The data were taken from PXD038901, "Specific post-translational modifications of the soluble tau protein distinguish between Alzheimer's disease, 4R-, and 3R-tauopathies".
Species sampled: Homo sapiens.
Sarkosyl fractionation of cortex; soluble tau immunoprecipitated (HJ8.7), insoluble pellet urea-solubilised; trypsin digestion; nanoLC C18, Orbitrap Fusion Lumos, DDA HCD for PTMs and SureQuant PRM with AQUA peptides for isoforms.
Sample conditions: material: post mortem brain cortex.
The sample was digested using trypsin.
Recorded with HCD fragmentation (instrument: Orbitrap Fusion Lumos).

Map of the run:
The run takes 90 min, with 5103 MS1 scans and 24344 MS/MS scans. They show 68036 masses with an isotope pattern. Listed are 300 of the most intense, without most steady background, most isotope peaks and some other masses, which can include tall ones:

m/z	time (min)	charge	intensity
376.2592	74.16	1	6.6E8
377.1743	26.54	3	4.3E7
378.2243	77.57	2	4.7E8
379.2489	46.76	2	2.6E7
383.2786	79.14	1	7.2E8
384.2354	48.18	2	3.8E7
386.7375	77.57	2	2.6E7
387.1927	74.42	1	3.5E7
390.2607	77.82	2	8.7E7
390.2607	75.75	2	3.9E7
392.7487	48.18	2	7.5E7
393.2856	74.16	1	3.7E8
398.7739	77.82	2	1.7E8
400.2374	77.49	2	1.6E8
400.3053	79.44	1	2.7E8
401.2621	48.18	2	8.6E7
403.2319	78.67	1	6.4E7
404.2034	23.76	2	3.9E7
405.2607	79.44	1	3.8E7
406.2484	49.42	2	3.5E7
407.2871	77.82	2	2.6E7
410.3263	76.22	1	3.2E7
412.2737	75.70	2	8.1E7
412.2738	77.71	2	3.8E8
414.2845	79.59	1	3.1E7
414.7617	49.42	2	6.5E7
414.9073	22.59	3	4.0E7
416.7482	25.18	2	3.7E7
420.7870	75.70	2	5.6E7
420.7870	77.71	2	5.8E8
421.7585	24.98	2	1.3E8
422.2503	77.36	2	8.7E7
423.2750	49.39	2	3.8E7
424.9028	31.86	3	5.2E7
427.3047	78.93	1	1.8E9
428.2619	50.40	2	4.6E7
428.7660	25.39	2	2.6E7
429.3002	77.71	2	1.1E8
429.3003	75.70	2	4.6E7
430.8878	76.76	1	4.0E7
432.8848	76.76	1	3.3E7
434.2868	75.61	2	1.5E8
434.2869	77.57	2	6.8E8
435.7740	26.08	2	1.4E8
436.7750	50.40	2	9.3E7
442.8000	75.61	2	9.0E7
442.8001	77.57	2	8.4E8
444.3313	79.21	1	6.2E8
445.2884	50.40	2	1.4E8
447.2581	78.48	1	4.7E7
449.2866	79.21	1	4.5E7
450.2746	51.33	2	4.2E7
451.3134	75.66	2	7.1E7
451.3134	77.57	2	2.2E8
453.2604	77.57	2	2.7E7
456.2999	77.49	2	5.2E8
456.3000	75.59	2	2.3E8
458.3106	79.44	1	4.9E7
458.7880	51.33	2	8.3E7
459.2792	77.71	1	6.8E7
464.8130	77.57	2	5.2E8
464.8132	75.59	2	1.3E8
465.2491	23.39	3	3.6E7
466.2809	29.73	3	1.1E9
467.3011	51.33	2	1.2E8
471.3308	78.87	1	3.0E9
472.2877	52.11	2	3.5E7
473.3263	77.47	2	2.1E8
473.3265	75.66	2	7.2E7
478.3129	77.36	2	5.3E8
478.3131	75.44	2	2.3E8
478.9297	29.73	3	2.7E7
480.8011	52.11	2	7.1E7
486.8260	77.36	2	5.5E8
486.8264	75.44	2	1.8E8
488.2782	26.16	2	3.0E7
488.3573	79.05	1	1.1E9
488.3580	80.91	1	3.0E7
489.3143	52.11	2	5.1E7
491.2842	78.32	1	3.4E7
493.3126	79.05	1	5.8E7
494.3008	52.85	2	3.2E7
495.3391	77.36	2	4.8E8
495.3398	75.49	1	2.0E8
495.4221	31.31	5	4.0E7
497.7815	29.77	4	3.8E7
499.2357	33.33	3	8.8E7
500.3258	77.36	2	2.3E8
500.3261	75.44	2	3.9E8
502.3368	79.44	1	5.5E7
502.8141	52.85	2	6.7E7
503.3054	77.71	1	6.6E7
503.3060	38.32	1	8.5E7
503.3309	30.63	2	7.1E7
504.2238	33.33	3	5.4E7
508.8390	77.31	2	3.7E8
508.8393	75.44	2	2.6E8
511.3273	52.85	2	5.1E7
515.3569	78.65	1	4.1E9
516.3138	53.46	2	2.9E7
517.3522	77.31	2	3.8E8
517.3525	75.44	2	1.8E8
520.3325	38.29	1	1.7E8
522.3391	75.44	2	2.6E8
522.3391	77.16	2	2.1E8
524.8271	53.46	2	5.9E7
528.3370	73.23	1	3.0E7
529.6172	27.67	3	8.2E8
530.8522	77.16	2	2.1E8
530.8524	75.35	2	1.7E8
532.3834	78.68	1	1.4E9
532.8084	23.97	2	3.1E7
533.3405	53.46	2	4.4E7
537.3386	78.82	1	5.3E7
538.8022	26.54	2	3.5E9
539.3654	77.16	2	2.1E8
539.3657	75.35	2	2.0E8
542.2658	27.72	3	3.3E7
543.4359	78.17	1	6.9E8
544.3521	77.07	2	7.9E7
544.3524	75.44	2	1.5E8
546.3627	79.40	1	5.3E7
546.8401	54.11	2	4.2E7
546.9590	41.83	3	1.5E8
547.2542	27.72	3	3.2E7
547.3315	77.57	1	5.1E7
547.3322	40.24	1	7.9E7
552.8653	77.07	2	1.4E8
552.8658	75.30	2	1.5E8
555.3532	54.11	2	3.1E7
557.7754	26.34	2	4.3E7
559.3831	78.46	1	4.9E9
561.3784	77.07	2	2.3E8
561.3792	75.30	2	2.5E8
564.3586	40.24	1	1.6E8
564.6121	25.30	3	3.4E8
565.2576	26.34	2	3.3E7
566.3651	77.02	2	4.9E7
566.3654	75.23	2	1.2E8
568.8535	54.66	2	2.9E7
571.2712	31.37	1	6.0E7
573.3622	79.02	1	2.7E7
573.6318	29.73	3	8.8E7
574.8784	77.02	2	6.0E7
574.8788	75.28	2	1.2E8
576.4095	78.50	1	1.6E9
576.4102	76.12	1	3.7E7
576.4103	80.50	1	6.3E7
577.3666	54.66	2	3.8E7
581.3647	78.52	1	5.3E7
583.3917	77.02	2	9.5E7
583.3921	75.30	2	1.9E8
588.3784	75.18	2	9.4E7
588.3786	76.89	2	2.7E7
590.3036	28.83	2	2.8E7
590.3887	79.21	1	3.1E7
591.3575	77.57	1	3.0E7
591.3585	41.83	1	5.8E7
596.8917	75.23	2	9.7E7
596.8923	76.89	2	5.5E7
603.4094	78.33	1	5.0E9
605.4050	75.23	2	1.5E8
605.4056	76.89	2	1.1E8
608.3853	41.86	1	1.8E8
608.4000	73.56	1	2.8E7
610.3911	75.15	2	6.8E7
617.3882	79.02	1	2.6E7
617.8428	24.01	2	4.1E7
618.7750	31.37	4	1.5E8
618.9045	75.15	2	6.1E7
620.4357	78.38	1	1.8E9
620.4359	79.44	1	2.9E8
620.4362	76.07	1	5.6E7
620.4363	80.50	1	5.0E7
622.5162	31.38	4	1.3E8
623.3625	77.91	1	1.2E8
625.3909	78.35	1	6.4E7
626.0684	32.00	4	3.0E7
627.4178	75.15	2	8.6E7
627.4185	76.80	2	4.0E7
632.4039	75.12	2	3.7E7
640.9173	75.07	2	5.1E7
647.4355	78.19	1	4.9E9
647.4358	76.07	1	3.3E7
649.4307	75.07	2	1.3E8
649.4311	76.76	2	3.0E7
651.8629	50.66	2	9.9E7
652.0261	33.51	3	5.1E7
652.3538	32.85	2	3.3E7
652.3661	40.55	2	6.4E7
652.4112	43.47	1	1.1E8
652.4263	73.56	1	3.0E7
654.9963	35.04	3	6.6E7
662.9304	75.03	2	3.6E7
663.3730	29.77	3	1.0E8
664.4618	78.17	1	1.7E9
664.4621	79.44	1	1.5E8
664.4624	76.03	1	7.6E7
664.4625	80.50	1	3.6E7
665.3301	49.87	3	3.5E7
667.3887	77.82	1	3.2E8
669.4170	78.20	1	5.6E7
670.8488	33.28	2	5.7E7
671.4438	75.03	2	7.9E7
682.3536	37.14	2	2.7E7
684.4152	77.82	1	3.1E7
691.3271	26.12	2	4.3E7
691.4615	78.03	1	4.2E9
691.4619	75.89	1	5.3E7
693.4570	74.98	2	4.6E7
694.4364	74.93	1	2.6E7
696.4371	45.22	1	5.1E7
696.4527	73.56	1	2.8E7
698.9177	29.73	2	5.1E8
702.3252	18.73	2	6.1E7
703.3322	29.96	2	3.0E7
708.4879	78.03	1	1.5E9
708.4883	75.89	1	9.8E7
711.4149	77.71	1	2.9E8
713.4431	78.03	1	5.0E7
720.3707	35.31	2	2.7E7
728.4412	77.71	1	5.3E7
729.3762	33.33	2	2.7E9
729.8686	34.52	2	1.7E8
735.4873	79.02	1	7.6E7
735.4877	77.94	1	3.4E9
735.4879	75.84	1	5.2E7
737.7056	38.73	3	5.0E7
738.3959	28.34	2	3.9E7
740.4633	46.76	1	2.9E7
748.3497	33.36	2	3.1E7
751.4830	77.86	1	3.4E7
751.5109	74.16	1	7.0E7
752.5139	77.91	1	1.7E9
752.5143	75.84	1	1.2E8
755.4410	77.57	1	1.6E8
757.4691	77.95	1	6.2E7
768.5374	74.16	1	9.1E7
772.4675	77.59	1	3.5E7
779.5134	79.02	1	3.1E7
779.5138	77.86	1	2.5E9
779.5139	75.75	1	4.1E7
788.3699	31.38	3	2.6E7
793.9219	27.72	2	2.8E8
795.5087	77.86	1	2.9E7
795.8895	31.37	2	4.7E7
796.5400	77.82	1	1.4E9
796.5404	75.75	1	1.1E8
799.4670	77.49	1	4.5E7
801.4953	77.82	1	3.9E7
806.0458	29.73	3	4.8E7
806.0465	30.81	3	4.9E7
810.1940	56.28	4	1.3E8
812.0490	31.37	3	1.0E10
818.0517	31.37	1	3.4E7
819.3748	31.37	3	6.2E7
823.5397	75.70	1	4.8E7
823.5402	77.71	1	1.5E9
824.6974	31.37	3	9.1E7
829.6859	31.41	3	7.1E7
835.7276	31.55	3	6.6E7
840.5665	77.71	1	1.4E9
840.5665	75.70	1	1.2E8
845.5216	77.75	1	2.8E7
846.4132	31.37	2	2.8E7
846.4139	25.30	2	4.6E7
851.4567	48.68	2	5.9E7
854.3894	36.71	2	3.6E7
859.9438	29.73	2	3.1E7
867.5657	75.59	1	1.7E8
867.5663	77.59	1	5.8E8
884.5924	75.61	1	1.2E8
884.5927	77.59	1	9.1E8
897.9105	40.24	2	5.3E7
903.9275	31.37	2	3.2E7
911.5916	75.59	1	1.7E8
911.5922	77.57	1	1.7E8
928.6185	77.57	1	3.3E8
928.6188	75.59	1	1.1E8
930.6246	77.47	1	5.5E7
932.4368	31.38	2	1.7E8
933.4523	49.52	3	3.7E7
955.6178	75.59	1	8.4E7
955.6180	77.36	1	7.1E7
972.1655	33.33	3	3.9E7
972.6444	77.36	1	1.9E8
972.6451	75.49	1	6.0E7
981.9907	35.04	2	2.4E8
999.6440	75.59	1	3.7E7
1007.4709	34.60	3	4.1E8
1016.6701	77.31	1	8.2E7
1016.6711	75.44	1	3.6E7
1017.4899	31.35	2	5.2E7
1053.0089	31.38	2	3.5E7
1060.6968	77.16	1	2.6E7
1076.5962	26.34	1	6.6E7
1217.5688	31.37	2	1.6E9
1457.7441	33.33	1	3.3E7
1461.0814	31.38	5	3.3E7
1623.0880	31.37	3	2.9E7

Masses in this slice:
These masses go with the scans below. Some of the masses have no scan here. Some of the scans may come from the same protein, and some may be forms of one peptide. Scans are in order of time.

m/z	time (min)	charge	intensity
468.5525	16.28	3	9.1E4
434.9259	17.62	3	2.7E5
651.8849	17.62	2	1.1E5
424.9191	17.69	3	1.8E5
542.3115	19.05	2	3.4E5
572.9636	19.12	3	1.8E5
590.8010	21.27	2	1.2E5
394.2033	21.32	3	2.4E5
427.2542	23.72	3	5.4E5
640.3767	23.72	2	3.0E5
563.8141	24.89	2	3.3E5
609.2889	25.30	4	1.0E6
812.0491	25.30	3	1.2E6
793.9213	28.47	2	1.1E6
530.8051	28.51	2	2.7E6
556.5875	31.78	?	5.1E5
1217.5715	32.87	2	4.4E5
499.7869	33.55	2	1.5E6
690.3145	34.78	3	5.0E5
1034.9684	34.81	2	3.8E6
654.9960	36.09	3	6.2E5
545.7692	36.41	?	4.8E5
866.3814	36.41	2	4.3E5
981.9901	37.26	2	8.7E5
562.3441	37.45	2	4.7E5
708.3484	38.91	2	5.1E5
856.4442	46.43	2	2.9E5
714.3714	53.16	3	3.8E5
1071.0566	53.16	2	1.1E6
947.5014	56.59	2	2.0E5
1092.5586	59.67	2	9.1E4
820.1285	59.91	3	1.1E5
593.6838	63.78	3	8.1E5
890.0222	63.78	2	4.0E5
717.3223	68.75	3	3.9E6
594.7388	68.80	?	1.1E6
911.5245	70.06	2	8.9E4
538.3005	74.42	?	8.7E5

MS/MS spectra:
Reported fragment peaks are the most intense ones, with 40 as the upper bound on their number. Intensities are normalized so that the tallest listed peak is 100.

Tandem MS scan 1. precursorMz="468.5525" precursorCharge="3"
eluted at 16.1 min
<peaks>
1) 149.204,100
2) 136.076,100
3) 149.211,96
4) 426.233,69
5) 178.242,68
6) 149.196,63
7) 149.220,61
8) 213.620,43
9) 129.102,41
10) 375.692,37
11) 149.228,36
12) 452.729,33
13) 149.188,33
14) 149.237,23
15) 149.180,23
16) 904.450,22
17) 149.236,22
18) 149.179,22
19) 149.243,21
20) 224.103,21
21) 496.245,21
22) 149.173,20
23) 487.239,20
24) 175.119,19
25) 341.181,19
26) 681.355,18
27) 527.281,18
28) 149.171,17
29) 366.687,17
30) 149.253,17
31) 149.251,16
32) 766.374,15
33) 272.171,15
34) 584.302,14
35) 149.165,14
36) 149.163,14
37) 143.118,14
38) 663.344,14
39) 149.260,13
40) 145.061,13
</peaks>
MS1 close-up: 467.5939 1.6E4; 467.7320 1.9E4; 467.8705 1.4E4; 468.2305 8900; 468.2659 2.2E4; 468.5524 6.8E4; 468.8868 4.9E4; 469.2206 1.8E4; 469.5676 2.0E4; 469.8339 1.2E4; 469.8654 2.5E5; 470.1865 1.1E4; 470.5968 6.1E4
Best hit: SGYSSPGSPGTPGSR(+10) 0.90
Interpreted peaks: {"imm Y": 136.076, "y4": 426.233, "y4^2+": 213.620, "y8-H2O^2+": 375.692, "y10-H2O^2+": 452.729, "y10-H2O": 904.450, "y11-H2O^2+": 496.245, "y7^2+": 341.181, "y7": 681.355, "y5": 527.281, "y6": 584.302, "y7-H2O": 663.344, "b2": 145.061}

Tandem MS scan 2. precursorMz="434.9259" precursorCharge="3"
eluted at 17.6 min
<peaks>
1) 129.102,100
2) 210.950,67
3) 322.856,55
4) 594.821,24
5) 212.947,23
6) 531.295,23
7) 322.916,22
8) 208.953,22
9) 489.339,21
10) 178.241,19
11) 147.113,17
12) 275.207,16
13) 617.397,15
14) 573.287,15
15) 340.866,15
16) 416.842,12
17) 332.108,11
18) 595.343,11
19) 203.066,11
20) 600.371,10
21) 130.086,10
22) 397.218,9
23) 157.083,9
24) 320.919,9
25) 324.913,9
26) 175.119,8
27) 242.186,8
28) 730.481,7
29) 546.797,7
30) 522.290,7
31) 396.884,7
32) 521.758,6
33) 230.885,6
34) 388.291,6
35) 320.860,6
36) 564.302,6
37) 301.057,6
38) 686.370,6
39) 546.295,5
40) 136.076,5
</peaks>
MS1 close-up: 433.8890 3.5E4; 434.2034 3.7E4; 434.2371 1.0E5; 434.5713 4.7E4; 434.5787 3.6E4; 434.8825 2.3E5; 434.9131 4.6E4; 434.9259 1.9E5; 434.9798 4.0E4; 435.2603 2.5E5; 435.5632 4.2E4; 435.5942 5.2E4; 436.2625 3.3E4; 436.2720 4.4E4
Best hit: LKSDELQTIKK 0.99
Interpreted peaks: {"y1-H2O": 129.102, "y9^2+": 531.295, "y4": 489.339, "y1": 147.113, "y2": 275.207, "y5": 617.397, "b5": 573.287, "internal-SDE": 332.108, "y10^2+": 595.343, "y5-NH3": 600.371, "y1-NH3": 130.086, "b2": 242.186, "y6": 730.481, "y9-H2O^2+": 522.290, "y3": 388.291, "b6": 686.370}

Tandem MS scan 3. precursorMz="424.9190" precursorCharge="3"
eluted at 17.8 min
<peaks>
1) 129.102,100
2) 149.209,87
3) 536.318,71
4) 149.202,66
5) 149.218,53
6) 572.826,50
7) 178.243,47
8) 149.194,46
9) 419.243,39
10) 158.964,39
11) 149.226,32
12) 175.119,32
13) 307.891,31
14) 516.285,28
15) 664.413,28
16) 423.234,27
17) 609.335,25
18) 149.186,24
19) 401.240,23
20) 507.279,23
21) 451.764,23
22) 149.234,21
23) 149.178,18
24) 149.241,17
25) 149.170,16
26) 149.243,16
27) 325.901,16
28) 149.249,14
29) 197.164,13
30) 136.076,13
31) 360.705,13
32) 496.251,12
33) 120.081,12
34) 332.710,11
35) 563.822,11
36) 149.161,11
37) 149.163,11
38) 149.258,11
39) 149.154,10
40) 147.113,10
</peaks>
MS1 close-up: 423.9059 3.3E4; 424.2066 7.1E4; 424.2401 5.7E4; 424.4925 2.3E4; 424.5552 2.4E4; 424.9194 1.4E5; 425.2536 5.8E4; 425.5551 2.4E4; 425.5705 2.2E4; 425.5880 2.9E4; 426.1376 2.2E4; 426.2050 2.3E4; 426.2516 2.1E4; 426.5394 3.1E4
Best hit: KIETHKLTFR 0.99
Interpreted peaks: {"y4": 536.318, "y9^2+": 572.826, "precursor-NH3^3+": 419.243, "y1": 175.119, "y8^2+": 516.285, "y5": 664.413, "y3": 423.234, "b5": 609.335, "y6^2+": 401.240, "y8-H2O^2+": 507.279, "y7^2+": 451.764, "b6-NH3^2+": 360.705, "internal-ETHK": 496.251, "imm F": 120.081, "y5^2+": 332.710, "y9-H2O^2+": 563.822}

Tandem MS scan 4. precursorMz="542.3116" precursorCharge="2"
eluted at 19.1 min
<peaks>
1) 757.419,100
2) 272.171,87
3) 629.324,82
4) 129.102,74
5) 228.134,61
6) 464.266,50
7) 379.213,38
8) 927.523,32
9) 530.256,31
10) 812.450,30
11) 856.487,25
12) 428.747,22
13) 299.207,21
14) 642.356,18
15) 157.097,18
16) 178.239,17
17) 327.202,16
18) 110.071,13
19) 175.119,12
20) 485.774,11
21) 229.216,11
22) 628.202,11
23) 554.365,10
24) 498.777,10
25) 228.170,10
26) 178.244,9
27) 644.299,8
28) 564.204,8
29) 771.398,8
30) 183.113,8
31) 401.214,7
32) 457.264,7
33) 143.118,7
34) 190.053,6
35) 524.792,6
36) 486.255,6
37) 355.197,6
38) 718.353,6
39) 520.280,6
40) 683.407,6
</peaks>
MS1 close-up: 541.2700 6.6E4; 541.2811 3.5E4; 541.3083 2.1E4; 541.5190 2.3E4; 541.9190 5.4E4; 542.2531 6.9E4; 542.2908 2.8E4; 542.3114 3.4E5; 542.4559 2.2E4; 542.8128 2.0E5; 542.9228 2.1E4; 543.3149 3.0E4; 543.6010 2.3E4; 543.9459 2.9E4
Best hit: GVAVKVEEPR 0.99
Interpreted peaks: {"y6": 757.419, "y2": 272.171, "y5": 629.324, "a2": 129.102, "b3": 228.134, "y8^2+": 464.266, "y6^2+": 379.213, "y8": 927.523, "y4": 530.256, "b8": 812.450, "y7": 856.487, "y7^2+": 428.747, "a4": 299.207, "b2": 157.097, "b4": 327.202, "y1": 175.119, "b6": 554.365, "internal-VK": 228.170, "y3": 401.214, "internal-KVEE": 486.255, "b7": 683.407}

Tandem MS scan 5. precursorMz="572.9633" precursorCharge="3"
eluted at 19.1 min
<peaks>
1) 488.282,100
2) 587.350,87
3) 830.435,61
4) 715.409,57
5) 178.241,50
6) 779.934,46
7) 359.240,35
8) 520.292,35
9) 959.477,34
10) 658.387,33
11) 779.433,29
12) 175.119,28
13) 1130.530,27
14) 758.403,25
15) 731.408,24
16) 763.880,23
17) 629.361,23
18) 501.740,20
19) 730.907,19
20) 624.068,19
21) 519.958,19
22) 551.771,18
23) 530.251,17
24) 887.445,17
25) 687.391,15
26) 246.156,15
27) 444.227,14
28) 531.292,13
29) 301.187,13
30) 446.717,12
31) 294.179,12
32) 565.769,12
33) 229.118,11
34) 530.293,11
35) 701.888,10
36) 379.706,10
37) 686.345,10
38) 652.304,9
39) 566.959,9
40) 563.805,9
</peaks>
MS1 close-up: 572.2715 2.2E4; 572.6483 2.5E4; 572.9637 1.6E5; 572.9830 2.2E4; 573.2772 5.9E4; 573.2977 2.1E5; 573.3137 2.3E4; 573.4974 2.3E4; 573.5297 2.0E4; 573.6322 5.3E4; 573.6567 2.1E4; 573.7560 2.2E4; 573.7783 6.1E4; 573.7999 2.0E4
Best hit: KGKSEVEEN(deam)GAVEIAR 0.99
Interpreted peaks: {"y4": 488.282, "y5": 587.350, "y8": 830.435, "y7": 715.409, "y3": 359.240, "y9": 959.477, "y6": 658.387, "y1": 175.119, "b11": 1130.530, "b7": 758.403, "b6": 629.361, "b9^2+": 501.740, "b10^2+": 530.251, "b8": 887.445, "y2": 246.156, "b8^2+": 444.227, "y5^2+": 294.179, "b11^2+": 565.769, "internal-EV": 229.118, "b5": 530.293, "b7^2+": 379.706, "precursor-H2O^3+": 566.959}

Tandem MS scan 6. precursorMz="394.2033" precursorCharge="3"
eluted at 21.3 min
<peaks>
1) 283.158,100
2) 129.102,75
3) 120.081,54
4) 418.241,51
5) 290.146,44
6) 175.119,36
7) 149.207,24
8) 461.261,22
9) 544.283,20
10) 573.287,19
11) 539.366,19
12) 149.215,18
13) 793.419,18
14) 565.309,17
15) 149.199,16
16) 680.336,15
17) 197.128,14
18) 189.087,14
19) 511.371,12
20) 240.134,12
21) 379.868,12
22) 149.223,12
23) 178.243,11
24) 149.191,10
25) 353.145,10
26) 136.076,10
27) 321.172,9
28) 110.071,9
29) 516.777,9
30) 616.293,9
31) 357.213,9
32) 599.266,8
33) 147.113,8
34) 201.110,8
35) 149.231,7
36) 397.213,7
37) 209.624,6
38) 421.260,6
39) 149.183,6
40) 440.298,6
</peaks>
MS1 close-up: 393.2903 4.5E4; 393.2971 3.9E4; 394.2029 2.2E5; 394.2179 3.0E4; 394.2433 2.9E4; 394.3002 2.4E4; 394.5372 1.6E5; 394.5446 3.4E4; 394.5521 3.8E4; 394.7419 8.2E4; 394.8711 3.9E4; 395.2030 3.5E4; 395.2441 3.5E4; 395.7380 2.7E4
Best hit: (carb)-SEKLDFKDR 0.85; alternatively anything else 0.15
Interpreted peaks: {"y4^2+": 283.158, "imm F": 120.081, "y3": 418.241, "y2": 290.146, "y1": 175.119, "y7^2+": 461.261, "y6": 793.419, "y4": 565.309, "y5": 680.336, "y8-H2O^2+": 516.777, "b5": 616.293, "internal-KLD": 357.213, "b5-NH3": 599.266, "y3-NH3^2+": 201.110, "y6^2+": 397.213, "y3^2+": 209.624}

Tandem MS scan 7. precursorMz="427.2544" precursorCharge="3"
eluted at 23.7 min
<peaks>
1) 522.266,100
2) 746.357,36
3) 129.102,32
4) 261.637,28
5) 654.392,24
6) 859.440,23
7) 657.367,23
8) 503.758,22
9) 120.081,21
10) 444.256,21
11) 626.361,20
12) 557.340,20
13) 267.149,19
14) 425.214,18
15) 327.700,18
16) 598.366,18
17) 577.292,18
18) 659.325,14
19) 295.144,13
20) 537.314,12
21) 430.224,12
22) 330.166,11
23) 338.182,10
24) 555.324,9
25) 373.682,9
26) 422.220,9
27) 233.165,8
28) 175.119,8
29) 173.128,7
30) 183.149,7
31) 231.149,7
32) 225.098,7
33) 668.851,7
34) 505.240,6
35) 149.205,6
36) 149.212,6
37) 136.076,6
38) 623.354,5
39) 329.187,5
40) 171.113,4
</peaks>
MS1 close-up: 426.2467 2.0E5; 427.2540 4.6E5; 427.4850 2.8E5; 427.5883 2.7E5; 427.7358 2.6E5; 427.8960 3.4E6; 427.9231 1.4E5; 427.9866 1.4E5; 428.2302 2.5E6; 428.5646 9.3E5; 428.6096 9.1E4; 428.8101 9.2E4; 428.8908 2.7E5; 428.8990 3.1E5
Best hit: RPTLSAPLARPT 0.90
Interpreted peaks: {"y6": 654.392, "y4": 444.256, "b6": 626.361, "y5": 557.340, "y6^2+": 327.700, "a6": 598.366, "b5-H2O": 537.314, "b3-NH3": 338.182, "b5": 555.324}

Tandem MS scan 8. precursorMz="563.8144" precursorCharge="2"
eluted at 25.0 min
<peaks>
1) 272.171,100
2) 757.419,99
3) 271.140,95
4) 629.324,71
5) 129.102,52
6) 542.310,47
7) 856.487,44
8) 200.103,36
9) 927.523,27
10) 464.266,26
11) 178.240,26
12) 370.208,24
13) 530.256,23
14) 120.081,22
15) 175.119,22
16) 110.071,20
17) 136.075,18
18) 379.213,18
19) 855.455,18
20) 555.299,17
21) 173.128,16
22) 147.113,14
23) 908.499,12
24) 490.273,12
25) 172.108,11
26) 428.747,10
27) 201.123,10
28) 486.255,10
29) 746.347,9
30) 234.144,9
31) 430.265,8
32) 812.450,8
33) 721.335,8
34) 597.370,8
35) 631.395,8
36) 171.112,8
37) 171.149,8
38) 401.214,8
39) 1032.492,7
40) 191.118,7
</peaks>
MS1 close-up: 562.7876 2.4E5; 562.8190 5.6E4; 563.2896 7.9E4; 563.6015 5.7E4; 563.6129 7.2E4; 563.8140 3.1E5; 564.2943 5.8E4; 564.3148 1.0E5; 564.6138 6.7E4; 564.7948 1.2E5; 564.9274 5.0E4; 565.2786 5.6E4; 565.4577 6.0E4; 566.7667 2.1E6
Compared with scan 4, this peptide measures about 43.01 Da heavier. Shared peaks include that scan's y4, y5, y6, y6^2+, y7, y7^2+, y8 and y8^2+. Shifted by that mass: scan 4's b2 to 200.103, b3 to 271.140, b4 to 370.208, b6 to 597.370, b8 to 855.455.
Best hit: (carb)-GVAVKVEEPR 0.85; alternatively anything else 0.15
Interpreted peaks: {"y2": 272.171, "y6": 757.419, "b3": 271.140, "y5": 629.324, "y7": 856.487, "b2": 200.103, "y8": 927.523, "y8^2+": 464.266, "b4": 370.208, "y4": 530.256, "y1": 175.119, "y6^2+": 379.213, "b8": 855.455, "precursor-NH3^2+": 555.299, "a2": 172.108, "y7^2+": 428.747, "internal-KVEE": 486.255, "b6": 597.370, "internal-VA": 171.112, "y3": 401.214}

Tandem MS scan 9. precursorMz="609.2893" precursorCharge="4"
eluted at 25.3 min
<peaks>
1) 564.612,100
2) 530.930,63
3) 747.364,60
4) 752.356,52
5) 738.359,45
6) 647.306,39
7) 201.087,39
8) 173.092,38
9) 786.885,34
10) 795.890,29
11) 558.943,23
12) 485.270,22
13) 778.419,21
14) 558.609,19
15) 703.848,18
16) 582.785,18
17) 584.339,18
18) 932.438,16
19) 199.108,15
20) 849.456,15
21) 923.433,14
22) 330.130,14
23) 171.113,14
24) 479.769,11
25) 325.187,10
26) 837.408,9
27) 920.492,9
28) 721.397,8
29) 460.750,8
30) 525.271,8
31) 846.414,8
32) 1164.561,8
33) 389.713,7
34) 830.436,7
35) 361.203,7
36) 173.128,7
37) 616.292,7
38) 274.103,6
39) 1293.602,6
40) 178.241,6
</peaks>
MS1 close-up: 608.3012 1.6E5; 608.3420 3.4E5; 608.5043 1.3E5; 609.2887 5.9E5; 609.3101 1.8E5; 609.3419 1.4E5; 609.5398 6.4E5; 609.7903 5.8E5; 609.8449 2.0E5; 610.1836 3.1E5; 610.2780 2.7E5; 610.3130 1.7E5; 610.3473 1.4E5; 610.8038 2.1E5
Best hit: AEEAGIGDTPSLEDEAAGHVTQAR(+10) 0.99
Interpreted peaks: {"y16^3+": 564.612, "y15^3+": 530.930, "y14^2+": 747.364, "y14-H2O^2+": 738.359, "y12^2+": 647.306, "b2": 201.087, "a2": 173.092, "y15-H2O^2+": 786.885, "y15^2+": 795.890, "y4": 485.270, "y7": 778.419, "y13^2+": 703.848, "y11^2+": 582.785, "y5": 584.339, "y18^2+": 932.438, "internal-TP": 199.108, "y8": 849.456, "y18-H2O^2+": 923.433, "b3": 330.130, "internal-GI": 171.113, "y16-H2O^2+": 837.408, "y9": 920.492, "y6": 721.397, "y9^2+": 460.750, "y10^2+": 525.271, "y16^2+": 846.414, "y11": 1164.561, "y7^2+": 389.713, "y6^2+": 361.203, "internal-GDT": 274.103, "y12": 1293.602}

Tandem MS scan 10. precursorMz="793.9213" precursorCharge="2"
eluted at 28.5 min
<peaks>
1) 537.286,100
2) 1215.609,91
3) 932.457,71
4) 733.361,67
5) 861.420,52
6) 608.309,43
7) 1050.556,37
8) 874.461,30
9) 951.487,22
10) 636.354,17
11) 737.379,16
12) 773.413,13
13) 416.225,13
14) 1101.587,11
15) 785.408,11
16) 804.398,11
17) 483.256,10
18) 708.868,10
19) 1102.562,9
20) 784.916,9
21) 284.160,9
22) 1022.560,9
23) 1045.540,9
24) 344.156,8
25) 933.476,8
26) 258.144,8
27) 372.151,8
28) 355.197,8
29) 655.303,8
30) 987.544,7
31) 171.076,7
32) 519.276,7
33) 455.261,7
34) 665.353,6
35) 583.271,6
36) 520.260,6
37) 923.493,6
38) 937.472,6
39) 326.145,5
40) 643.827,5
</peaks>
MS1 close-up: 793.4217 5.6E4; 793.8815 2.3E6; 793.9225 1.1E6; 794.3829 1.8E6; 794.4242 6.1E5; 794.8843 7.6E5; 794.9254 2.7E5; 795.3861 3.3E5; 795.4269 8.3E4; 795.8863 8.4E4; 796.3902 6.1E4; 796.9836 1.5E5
Best hit: IGSLDNITHVPGGGNK(+8) 0.99
Interpreted peaks: {"y6": 537.286, "b10": 1050.556, "y9": 874.461, "b9": 951.487, "y7": 636.354, "y15^2+": 737.379, "y8": 773.413, "y11": 1101.587, "precursor-NH3^2+": 785.408, "y14^2+": 708.868, "precursor-H2O^2+": 784.916, "a10": 1022.560, "b9-H2O": 933.476, "b3": 258.144, "y10": 987.544, "y13^2+": 665.353, "b6-NH3": 583.271, "y6-NH3": 520.260, "a9": 923.493}

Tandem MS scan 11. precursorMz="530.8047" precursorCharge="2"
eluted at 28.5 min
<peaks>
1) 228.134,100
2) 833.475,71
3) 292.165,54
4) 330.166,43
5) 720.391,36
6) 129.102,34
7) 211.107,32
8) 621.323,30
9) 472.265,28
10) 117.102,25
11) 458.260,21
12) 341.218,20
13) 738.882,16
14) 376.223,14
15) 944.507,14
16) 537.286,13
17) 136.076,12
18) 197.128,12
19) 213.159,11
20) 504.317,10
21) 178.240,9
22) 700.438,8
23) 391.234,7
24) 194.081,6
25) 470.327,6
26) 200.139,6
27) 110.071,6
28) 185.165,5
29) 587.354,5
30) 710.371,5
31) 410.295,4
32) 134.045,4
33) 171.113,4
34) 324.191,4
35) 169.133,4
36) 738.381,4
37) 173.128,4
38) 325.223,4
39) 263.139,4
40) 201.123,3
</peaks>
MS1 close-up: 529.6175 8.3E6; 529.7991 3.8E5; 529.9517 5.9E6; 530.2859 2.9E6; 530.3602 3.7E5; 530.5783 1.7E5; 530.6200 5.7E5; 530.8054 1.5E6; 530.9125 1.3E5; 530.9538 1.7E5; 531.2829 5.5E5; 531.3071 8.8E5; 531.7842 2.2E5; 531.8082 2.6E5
Best hit: VQIVYKPVD 0.99
Interpreted peaks: {"b2": 228.134, "y7": 833.475, "internal-YK": 292.165, "y3": 330.166, "y6": 720.391, "b2-NH3": 211.107, "y5": 621.323, "y8-H2O^2+": 472.265, "y4": 458.260, "b3": 341.218, "internal-IVY": 376.223, "y8-NH3": 944.507, "imm Y": 136.076, "internal-PV": 197.128, "internal-IV": 213.159, "internal-IVYK": 504.317, "internal-VYK": 391.234, "a2": 200.139, "internal-IV-CO": 185.165, "y1": 134.045, "b3-NH3": 324.191, "internal-PV-CO": 169.133, "internal-KPV": 325.223, "internal-VY": 263.139}

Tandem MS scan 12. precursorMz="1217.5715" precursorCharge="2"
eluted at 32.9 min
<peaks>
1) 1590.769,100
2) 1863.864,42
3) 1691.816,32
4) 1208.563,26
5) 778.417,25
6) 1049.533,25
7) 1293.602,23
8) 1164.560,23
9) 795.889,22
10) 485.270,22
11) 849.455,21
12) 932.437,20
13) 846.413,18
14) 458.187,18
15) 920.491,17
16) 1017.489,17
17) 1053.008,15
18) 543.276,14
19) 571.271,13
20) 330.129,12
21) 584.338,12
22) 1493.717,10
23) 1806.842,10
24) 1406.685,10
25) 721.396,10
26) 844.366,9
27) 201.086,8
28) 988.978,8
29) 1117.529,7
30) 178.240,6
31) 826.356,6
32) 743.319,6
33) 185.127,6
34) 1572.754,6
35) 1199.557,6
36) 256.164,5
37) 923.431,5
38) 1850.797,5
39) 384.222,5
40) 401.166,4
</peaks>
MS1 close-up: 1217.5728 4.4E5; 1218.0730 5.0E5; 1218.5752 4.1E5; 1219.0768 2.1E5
The same neutral mass as scan 9, in a different charge state, but 8 min later. Recurring here: scan 9's y7, y8, y9, y11, y12, y15^2+, y16^2+ and y18^2+.
Best hit: AEEAGIGDTPSLEDEAAGHVTQAR(+10) 0.99
Interpreted peaks: {"y15": 1590.769, "y18": 1863.864, "y16": 1691.816, "precursor-H2O^2+": 1208.563, "y7": 778.417, "y10": 1049.533, "y12": 1293.602, "y11": 1164.560, "y15^2+": 795.889, "y4": 485.270, "y8": 849.455, "y18^2+": 932.437, "y16^2+": 846.413, "b5": 458.187, "y9": 920.491, "y20^2+": 1017.489, "y21^2+": 1053.008, "a6": 543.276, "b6": 571.271, "b3": 330.129, "y5": 584.338, "y14": 1493.717, "y17": 1806.842, "y13": 1406.685, "y6": 721.396, "b9": 844.366, "b2": 201.086, "y19^2+": 988.978, "y22^2+": 1117.529, "b9-H2O": 826.356, "b8": 743.319, "y1": 185.127, "y15-H2O": 1572.754, "y2": 256.164, "y18-H2O^2+": 923.431, "b19": 1850.797, "y3": 384.222, "b4": 401.166}

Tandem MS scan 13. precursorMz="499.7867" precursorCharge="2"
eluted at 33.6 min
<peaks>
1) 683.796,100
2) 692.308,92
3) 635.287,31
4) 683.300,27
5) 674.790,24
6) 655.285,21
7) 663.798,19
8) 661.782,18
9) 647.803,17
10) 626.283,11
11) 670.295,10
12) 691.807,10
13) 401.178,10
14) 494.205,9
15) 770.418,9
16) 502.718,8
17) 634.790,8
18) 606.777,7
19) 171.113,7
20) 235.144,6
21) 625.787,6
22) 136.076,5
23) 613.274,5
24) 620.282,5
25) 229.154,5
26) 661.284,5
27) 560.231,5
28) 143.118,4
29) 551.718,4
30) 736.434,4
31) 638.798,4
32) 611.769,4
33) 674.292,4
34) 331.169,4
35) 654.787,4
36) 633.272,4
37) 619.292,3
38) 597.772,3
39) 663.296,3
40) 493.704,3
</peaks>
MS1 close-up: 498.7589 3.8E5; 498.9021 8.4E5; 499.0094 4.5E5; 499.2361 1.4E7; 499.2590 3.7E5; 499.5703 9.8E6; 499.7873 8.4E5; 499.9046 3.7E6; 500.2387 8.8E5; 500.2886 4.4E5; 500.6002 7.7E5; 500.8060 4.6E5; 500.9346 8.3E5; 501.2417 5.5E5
Best hit: YVIHTVGPI 0.35; alternatively anything else 0.65
Interpreted peaks: {"b7": 770.418, "a2": 235.144, "imm Y": 136.076, "y2": 229.154, "y7": 736.434}

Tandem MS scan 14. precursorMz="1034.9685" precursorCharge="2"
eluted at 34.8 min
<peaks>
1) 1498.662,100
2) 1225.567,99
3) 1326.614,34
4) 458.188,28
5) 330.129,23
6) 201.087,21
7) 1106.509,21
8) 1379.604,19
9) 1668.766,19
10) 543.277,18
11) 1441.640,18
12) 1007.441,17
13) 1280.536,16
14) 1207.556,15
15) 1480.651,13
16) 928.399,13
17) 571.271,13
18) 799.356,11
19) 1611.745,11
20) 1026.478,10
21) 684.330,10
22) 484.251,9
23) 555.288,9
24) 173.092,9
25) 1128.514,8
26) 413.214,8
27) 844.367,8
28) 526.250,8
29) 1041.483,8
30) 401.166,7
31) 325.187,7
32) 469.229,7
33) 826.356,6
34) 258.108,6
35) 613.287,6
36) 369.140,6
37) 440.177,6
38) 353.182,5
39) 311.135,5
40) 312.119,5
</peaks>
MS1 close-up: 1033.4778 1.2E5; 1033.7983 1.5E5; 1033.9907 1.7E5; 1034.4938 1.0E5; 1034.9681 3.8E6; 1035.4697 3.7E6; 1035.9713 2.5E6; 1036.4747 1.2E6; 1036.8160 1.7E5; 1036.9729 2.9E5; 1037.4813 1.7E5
Compared with scan 9, this peptide measures about 365.21 Da lighter. The peaks in common include that scan's b2 and b3. Moved by the same mass: that scan's y7 to 413.214 (y4 here), y8 to 484.251 (y5 here), y9 to 555.288 (y6 here), y11 to 799.356 (y8 here), y12 to 928.399 (y9 here).
Best hit: AEEAGIGDTPSLEDEAAGHVT 0.99
Interpreted peaks: {"y15": 1498.662, "y12": 1225.567, "y13": 1326.614, "b5": 458.188, "b3": 330.129, "b2": 201.087, "y17": 1668.766, "a6": 543.277, "y14": 1441.640, "y12-H2O": 1207.556, "y15-H2O": 1480.651, "y9": 928.399, "b6": 571.271, "y8": 799.356, "y16": 1611.745, "y7": 684.330, "y5": 484.251, "y6": 555.288, "a2": 173.092, "y11": 1128.514, "y4": 413.214, "b9": 844.367, "y10": 1041.483, "b4": 401.166, "b9-H2O": 826.356, "internal-EAG": 258.108, "y12^2+": 613.287, "b5-H2O": 440.177, "b3-H2O": 312.119}

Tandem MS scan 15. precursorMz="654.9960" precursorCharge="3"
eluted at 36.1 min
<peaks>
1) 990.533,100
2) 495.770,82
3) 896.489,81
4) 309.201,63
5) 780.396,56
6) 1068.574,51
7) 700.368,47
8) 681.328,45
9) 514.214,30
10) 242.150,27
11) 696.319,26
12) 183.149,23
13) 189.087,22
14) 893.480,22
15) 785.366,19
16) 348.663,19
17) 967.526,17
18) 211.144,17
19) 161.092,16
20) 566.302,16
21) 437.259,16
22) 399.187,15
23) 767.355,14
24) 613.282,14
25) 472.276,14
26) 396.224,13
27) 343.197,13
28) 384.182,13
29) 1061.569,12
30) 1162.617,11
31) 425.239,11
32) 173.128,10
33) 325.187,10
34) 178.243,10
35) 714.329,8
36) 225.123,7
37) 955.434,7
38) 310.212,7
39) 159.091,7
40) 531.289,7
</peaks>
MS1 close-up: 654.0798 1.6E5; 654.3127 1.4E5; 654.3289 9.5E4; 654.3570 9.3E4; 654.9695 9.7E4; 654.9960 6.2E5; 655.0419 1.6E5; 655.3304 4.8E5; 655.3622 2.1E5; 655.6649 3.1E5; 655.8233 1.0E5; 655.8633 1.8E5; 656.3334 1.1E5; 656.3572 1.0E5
Best hit: STPTAEDVTAPLVDEGAPGK(+8) 0.99
Interpreted peaks: {"y10": 990.533, "y10^2+": 495.770, "y3": 309.201, "y8": 780.396, "y7": 681.328, "internal-PTAED": 514.214, "internal-PL-CO": 183.149, "b2": 189.087, "y9": 893.480, "internal-PL": 211.144, "a2": 161.092, "y6": 566.302, "y5": 437.259, "internal-PTAE": 399.187, "internal-PTAEDV": 613.282, "y11": 1061.569, "y12": 1162.617, "internal-PLVD": 425.239, "b10-H2O": 955.434, "internal-PLV": 310.212, "y11^2+": 531.289}

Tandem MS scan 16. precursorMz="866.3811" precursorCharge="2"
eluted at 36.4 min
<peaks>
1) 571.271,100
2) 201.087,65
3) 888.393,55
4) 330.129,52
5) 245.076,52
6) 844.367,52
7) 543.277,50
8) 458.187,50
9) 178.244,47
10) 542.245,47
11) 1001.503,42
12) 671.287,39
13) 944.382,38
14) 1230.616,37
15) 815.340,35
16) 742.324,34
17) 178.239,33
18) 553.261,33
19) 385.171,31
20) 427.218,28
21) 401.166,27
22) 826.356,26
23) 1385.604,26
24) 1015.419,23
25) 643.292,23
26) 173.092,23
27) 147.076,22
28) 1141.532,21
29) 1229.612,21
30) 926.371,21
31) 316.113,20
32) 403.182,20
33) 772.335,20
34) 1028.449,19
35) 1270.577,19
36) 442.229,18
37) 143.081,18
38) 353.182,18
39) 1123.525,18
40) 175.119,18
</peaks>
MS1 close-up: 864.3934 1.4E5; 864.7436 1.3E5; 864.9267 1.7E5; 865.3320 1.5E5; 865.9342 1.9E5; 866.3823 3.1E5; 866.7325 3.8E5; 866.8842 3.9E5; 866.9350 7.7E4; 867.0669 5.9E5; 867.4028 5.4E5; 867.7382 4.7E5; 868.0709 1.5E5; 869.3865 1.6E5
Compared with scan 14, the neutral mass is about 337.17 Da lighter. The peaks in common include that scan's b2, b3, b4, b5, b6 and b9. Moved by the same mass: scan 14's y5 to 147.076 (y2 here), y12 to 888.393 (y9 here).
Best hit: AEEAGIGDTPSLEDEAAG 0.99
Interpreted peaks: {"b6": 571.271, "b2": 201.087, "y9": 888.393, "b3": 330.129, "internal-ED": 245.076, "b9": 844.367, "a6": 543.277, "b5": 458.187, "internal-PSLED": 542.245, "internal-PSLEDE": 671.287, "b6-H2O": 553.261, "internal-PSLE": 427.218, "b4": 401.166, "b9-H2O": 826.356, "b14": 1385.604, "a2": 173.092, "y2": 147.076, "b12": 1141.532, "internal-DEA": 316.113, "b11": 1028.449, "b13": 1270.577, "internal-AA": 143.081, "b12-H2O": 1123.525}

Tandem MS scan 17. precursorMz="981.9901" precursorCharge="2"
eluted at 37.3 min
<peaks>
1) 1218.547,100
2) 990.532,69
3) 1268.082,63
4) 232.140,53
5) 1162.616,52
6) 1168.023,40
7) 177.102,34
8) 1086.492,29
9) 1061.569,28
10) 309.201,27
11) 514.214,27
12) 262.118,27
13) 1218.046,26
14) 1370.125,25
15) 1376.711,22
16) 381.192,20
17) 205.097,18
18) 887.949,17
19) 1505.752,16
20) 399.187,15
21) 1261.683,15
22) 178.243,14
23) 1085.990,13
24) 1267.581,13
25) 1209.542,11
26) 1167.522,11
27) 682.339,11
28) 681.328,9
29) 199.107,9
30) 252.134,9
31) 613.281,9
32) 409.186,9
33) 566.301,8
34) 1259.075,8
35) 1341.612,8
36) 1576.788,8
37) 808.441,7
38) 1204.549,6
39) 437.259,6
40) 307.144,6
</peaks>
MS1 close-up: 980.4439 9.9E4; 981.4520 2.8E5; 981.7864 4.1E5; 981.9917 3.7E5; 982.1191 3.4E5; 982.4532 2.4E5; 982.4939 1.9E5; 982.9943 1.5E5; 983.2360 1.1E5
Same neutral mass as scan 15, in a different charge state. The peaks in common include scan 15's y3, y5, y6, y7, y10, y11 and y12.
Best hit: STPTAEDVTAPLVDEGAPGK(+8) 0.99
Interpreted peaks: {"y10": 990.532, "y12": 1162.616, "y11": 1061.569, "y3": 309.201, "internal-PTAED": 514.214, "y14": 1376.711, "y18^2+": 887.949, "y15": 1505.752, "internal-PTAE": 399.187, "y13": 1261.683, "y7": 681.328, "internal-PTAEDV": 613.281, "y6": 566.301, "y16": 1576.788, "y5": 437.259}

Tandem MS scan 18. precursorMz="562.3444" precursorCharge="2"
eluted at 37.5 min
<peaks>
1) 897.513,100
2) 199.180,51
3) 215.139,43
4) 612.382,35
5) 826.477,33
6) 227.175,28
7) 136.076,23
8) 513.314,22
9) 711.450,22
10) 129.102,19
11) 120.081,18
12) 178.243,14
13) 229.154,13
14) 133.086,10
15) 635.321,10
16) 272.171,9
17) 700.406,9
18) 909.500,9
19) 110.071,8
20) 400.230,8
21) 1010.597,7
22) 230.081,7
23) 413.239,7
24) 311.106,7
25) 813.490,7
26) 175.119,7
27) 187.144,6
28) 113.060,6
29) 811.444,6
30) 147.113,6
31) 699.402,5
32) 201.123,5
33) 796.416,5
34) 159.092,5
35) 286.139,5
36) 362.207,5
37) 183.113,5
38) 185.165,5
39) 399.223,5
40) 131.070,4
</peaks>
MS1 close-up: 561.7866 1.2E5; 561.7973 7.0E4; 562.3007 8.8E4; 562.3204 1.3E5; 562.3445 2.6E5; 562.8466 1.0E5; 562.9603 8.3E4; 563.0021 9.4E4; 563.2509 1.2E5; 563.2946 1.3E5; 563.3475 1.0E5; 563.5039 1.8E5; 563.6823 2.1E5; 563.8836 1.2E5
Best hit: LLADVVLQPR 0.99
Interpreted peaks: {"y8": 897.513, "a2": 199.180, "y5": 612.382, "y7": 826.477, "b2": 227.175, "y4": 513.314, "y6": 711.450, "y2": 272.171, "y3": 400.230, "y9": 1010.597, "b4": 413.239, "y1": 175.119, "internal-ADV": 286.139, "internal-LADV": 399.223}

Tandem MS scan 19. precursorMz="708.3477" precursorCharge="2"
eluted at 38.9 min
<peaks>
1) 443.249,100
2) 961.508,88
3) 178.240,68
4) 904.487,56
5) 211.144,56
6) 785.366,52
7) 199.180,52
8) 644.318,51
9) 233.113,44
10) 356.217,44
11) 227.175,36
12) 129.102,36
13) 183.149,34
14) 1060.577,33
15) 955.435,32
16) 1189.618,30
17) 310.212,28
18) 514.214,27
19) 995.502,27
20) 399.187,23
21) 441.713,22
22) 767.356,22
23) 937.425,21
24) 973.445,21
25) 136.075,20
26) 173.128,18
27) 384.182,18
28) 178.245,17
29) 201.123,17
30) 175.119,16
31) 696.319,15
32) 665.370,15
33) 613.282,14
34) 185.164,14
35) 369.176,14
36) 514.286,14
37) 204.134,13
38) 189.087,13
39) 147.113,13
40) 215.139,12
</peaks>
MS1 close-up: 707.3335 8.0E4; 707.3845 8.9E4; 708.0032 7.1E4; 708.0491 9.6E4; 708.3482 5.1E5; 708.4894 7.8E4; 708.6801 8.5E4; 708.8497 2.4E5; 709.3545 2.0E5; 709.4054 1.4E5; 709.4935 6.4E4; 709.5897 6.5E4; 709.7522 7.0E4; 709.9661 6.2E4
Relative to scan 15, this peptide measures about 547.29 Da lighter. Recurring here: scan 15's b2. Moved by the same mass: scan 15's y8 to 233.113 (y2 here), y10 to 443.249 (y4 here), y11 to 514.286 (y5 here).
Best hit: STPTAEDVTAPLVD 0.90
Interpreted peaks: {"y4": 443.249, "y2": 233.113, "b10-H2O": 955.435, "b10": 973.445, "b4-H2O": 369.176, "y5": 514.286, "b2": 189.087}

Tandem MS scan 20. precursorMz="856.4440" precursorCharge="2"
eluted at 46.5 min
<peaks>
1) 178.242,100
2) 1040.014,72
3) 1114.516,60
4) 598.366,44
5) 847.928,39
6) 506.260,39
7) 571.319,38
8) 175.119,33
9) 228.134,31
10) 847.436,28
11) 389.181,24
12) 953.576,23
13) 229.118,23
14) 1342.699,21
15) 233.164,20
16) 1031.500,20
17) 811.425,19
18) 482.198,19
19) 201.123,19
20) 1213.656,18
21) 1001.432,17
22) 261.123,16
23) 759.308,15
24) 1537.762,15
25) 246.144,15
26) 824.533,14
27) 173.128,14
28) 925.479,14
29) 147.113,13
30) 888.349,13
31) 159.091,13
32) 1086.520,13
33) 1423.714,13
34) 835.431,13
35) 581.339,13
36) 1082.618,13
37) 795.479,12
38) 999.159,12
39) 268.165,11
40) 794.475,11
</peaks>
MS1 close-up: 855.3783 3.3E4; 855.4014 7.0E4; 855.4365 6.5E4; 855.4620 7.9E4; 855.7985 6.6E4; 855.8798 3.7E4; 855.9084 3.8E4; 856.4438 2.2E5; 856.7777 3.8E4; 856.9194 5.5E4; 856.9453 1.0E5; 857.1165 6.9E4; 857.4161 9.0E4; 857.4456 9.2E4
Best hit: (ac)-GNREMEELIPLVNR 0.99
Interpreted peaks: {"b9": 1114.516, "y5": 598.366, "precursor-NH3^2+": 847.928, "y1": 175.119, "precursor-H2O^2+": 847.436, "y8": 953.576, "y11": 1342.699, "b4-NH3": 482.198, "y10": 1213.656, "b8": 1001.432, "b6": 759.308, "b13": 1537.762, "y7": 824.533, "b7": 888.349, "a9": 1086.520, "b12": 1423.714, "y5-NH3": 581.339, "y9": 1082.618}

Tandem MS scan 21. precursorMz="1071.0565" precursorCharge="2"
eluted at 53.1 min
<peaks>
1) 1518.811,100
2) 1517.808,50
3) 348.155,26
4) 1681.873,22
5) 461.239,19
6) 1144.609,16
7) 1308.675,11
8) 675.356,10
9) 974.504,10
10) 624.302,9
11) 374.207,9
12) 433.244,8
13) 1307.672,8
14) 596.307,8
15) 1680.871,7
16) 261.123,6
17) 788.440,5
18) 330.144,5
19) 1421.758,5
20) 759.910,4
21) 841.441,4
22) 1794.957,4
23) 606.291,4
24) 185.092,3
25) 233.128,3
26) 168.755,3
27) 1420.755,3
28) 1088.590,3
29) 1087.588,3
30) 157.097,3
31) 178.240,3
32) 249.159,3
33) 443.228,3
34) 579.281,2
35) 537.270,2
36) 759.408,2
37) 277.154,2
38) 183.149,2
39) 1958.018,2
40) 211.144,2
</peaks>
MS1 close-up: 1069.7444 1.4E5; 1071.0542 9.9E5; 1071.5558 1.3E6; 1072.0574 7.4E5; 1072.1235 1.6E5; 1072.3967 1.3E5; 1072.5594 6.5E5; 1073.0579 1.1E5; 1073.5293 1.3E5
Best hit: SPYLYPLYGLGELPQGFAR 0.99
Interpreted peaks: {"y14": 1517.808, "b3": 348.155, "b4": 461.239, "y11": 1144.609, "y12 iso1": 1308.675, "y6": 675.356, "y9": 974.504, "b5": 624.302, "internal-PYL": 374.207, "a4": 433.244, "y12": 1307.672, "a5": 596.307, "y15": 1680.871, "internal-PY": 261.123, "y7": 788.440, "b3-H2O": 330.144, "y13 iso1": 1421.758, "b5-H2O": 606.291, "b2": 185.092, "internal-PY-CO": 233.128, "y13": 1420.755, "y10 iso1": 1088.590, "y10": 1087.588, "a2": 157.097, "internal-YL-CO": 249.159, "b4-H2O": 443.228, "internal-PYLY": 537.270, "y14^2+": 759.408, "internal-YL": 277.154, "internal-PL-CO": 183.149, "internal-PL": 211.144}

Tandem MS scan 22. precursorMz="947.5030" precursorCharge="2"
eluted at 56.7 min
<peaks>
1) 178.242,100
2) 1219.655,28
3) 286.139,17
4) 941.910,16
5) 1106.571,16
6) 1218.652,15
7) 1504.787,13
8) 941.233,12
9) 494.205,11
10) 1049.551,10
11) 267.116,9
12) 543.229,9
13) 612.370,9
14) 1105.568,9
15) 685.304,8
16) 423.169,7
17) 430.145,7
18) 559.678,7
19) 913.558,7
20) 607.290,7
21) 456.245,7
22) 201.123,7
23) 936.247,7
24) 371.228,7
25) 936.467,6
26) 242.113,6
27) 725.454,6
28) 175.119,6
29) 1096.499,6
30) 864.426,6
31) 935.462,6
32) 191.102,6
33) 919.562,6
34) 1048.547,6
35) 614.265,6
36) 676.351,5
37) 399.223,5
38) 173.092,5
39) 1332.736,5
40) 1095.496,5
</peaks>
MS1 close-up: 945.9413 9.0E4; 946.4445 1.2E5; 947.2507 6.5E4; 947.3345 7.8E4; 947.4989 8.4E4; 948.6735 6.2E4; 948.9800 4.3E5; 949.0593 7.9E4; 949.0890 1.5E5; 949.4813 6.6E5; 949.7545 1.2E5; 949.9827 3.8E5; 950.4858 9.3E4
Best hit: MYQALKEALGIIGDISTA 0.99
Interpreted peaks: {"internal-IGD": 286.139, "b11": 1218.652, "b4": 494.205, "a2": 267.116, "b10": 1105.568, "b3": 423.169, "b5": 607.290, "internal-LKE": 371.228, "b8 iso1": 936.467, "b7": 864.426, "b8": 935.462, "y2": 191.102, "b9": 1048.547, "y7": 676.351, "internal-IIGD": 399.223, "y2-H2O": 173.092}

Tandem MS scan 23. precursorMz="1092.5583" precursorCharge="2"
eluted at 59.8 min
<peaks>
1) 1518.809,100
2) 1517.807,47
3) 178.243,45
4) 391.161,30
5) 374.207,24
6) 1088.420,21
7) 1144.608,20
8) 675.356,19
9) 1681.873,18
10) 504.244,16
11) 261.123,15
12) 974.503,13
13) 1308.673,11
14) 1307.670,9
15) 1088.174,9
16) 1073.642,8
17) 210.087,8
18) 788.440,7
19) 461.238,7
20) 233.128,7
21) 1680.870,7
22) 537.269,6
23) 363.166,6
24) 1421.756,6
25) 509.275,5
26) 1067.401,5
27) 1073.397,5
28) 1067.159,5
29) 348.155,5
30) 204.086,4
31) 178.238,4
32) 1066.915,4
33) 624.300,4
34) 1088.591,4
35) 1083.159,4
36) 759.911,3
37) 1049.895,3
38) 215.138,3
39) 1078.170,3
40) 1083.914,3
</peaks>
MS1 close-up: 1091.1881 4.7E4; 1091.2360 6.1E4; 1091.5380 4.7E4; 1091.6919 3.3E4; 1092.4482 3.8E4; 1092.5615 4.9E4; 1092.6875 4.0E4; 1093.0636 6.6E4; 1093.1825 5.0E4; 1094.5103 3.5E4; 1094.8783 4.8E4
Best hit: (carb)-SPYLYPLYGLGELPQGFAR 0.40; alternatively anything else 0.60
Interpreted peaks: {"y14": 1517.807, "b3": 391.161, "internal-PYL": 374.207, "y11": 1144.608, "y6": 675.356, "b4": 504.244, "y9": 974.503, "y12 iso1": 1308.673, "y12": 1307.670, "b2-H2O": 210.087, "y7": 788.440, "y15": 1680.870, "internal-PYLY": 537.269, "a3": 363.166}

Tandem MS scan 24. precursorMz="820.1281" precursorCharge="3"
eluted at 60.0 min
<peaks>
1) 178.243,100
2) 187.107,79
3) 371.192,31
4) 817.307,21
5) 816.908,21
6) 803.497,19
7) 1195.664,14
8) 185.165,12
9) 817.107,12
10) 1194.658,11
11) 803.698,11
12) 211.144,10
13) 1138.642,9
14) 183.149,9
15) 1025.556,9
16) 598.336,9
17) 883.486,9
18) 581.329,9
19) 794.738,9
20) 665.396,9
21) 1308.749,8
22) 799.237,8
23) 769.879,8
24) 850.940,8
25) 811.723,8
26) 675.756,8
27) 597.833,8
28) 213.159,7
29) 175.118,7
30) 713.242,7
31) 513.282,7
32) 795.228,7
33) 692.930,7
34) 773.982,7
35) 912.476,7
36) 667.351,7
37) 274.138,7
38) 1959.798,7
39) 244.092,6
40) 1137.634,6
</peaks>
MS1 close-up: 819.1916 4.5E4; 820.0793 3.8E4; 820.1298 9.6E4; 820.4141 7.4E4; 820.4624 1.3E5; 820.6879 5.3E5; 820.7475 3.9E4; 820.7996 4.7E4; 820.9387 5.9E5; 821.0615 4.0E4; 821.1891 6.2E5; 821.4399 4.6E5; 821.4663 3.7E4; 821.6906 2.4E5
Best hit: VRGPDAAPFLLGLLTNELPLPSPA 0.90
Interpreted peaks: {"y2": 187.107, "y4": 371.192, "b12 iso1": 1195.664, "b12": 1194.658, "b12^2+ iso1": 598.336, "y6": 581.329, "b12^2+": 597.833, "b7": 667.351, "y3": 274.138, "b11": 1137.634}

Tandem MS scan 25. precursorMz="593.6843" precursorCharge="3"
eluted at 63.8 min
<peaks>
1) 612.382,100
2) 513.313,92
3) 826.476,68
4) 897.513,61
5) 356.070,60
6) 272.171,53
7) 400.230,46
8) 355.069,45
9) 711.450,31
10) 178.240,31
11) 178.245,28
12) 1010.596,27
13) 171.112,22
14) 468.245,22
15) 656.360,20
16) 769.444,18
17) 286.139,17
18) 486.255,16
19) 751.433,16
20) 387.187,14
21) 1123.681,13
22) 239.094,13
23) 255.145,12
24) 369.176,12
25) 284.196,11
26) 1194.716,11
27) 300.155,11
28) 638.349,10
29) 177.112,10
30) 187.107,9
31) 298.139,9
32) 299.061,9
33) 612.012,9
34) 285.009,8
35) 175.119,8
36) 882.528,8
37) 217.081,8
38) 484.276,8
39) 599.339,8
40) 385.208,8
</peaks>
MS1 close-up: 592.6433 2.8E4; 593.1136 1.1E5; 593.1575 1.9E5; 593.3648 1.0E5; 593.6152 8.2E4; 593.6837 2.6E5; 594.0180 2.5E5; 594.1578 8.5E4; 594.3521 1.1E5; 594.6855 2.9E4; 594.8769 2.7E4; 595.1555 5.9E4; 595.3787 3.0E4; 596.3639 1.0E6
Against scan 18, the neutral mass is about 655.36 Da heavier. The peaks in common include scan 18's y2, y3, y4, y5, y6, y7, y8 and y9. Shifted by that mass: scan 18's b2 to 882.528 (b9 here).
Best hit: GLDTVVALLADVVLQPR 0.99
Interpreted peaks: {"y5": 612.382, "y4": 513.313, "y7": 826.476, "y8": 897.513, "y2": 272.171, "y3": 400.230, "y6": 711.450, "y9": 1010.596, "b2": 171.112, "b5-H2O": 468.245, "b7": 656.360, "b8": 769.444, "b3": 286.139, "b5": 486.255, "b8-H2O": 751.433, "b4": 387.187, "y10": 1123.681, "y2-NH3": 255.145, "b4-H2O": 369.176, "internal-VAL": 284.196, "y11": 1194.716, "internal-LAD": 300.155, "b7-H2O": 638.349, "y1": 175.119, "b9": 882.528, "internal-DT": 217.081, "internal-ADVV": 385.208}

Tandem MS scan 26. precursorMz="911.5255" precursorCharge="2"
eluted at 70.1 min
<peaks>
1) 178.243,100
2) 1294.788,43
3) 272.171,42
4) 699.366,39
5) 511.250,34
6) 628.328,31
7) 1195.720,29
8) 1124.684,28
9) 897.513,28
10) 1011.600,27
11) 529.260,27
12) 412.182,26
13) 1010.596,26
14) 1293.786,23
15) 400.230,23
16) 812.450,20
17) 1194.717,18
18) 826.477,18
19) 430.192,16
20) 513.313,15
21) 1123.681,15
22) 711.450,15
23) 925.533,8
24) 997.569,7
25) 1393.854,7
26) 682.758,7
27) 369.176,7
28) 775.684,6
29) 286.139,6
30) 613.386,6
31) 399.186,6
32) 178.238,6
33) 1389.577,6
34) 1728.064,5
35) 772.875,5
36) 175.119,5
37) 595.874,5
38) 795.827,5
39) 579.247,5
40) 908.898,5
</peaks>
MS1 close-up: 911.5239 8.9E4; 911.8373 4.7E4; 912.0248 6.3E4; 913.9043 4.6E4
Relative to scan 25, the neutral mass is about 43.01 Da heavier. The peaks in common include scan 25's y3, y4, y6, y7, y8, y9, y10 and y11. Moved by the same mass: that scan's b4 to 430.192, b5 to 529.260, b7 to 699.366, b8 to 812.450, b9 to 925.533.
Best hit: (carb)-GLDTVVALLADVVLQPR 0.75; alternatively anything else 0.25
Interpreted peaks: {"y2": 272.171, "b7": 699.366, "b5-H2O": 511.250, "b6": 628.328, "y8": 897.513, "y9 iso1": 1011.600, "b5": 529.260, "b4-H2O": 412.182, "y9": 1010.596, "y12": 1293.786, "y3": 400.230, "b8": 812.450, "y11": 1194.717, "y7": 826.477, "b4": 430.192, "y4": 513.313, "y10": 1123.681, "y6": 711.450, "b9": 925.533, "internal-ADV": 286.139, "y1": 175.119}

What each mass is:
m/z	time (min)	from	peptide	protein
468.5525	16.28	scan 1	SGYSSPGSPGTPGSR(+10)	MAPT
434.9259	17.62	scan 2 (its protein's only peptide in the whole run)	LKSDELQTIKK	RALYL (rests on one peptide)
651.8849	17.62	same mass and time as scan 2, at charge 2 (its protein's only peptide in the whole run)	LKSDELQTIKK	RALYL (rests on one peptide)
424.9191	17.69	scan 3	KIETHKLTFR	MAPT
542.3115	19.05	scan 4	GVAVKVEEPR	MACROD1
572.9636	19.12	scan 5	KGKSEVEEN(deam)GAVEIAR	PRKAR2B
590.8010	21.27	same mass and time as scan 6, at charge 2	(carb)-SEKLDFKDR	MAPT
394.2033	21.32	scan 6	(carb)-SEKLDFKDR	MAPT
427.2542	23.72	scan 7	RPTLSAPLARPT	DNM3
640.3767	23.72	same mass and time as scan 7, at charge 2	RPTLSAPLARPT	DNM3
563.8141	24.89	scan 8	(carb)-GVAVKVEEPR	MACROD1
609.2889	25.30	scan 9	AEEAGIGDTPSLEDEAAGHVTQAR(+10)	a variant or close relative of MAPT
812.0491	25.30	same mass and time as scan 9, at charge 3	AEEAGIGDTPSLEDEAAGHVTQAR(+10)	a variant or close relative of MAPT
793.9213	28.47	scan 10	IGSLDNITHVPGGGNK(+8)	MAPT
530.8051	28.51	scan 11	VQIVYKPVD	MAPT
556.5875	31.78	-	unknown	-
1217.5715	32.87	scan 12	AEEAGIGDTPSLEDEAAGHVTQAR(+10)	a variant or close relative of MAPT
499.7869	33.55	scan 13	YVIHTVGPI (only a guess)	MACROD1 (or a close relative), if the peptide is right
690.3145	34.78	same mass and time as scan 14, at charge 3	AEEAGIGDTPSLEDEAAGHVT	MAPT
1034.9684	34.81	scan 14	AEEAGIGDTPSLEDEAAGHVT	MAPT
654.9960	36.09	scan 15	STPTAEDVTAPLVDEGAPGK(+8)	MAPT
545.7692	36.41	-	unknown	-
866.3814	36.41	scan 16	AEEAGIGDTPSLEDEAAG	MAPT
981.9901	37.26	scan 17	STPTAEDVTAPLVDEGAPGK(+8)	MAPT
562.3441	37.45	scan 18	LLADVVLQPR	PMPCA
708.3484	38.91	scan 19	STPTAEDVTAPLVD	MAPT
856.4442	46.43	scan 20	(ac)-GNREMEELIPLVNR	DNM3
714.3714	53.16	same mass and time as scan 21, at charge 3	SPYLYPLYGLGELPQGFAR	GDI1 (or a close relative)
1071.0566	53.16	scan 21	SPYLYPLYGLGELPQGFAR	GDI1 (or a close relative)
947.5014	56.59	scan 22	MYQALKEALGIIGDISTA	DNM3
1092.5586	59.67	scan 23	(carb)-SPYLYPLYGLGELPQGFAR (only a guess)	GDI1 (or a close relative), if the peptide is right
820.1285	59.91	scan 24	VRGPDAAPFLLGLLTNELPLPSPA	IBA57
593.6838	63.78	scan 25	GLDTVVALLADVVLQPR	PMPCA
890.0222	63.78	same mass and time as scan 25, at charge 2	GLDTVVALLADVVLQPR	PMPCA
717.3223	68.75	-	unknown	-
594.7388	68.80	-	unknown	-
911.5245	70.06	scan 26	(carb)-GLDTVVALLADVVLQPR (uncertain)	PMPCA, if the peptide is right
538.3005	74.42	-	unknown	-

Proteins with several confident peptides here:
- Scans 1, 3, 6, 9, 10, 11, 12, 14, 15, 16, 17 and 19: 10 peptides of Microtubule-associated protein tau (MAPT, P10636) or of its close relatives.
- Scans 7, 20 and 22: 3 peptides of Dynamin-3 (DNM3, Q9UQ16). These scans cover residues 2-15, 731-748 and 779-790 of its 869 residues.
- Scans 18 and 25: 2 peptides of Mitochondrial-processing peptidase subunit alpha (PMPCA, Q10713). These scans cover residues 159-175 of its 525 residues. Scan 26 may belong here too.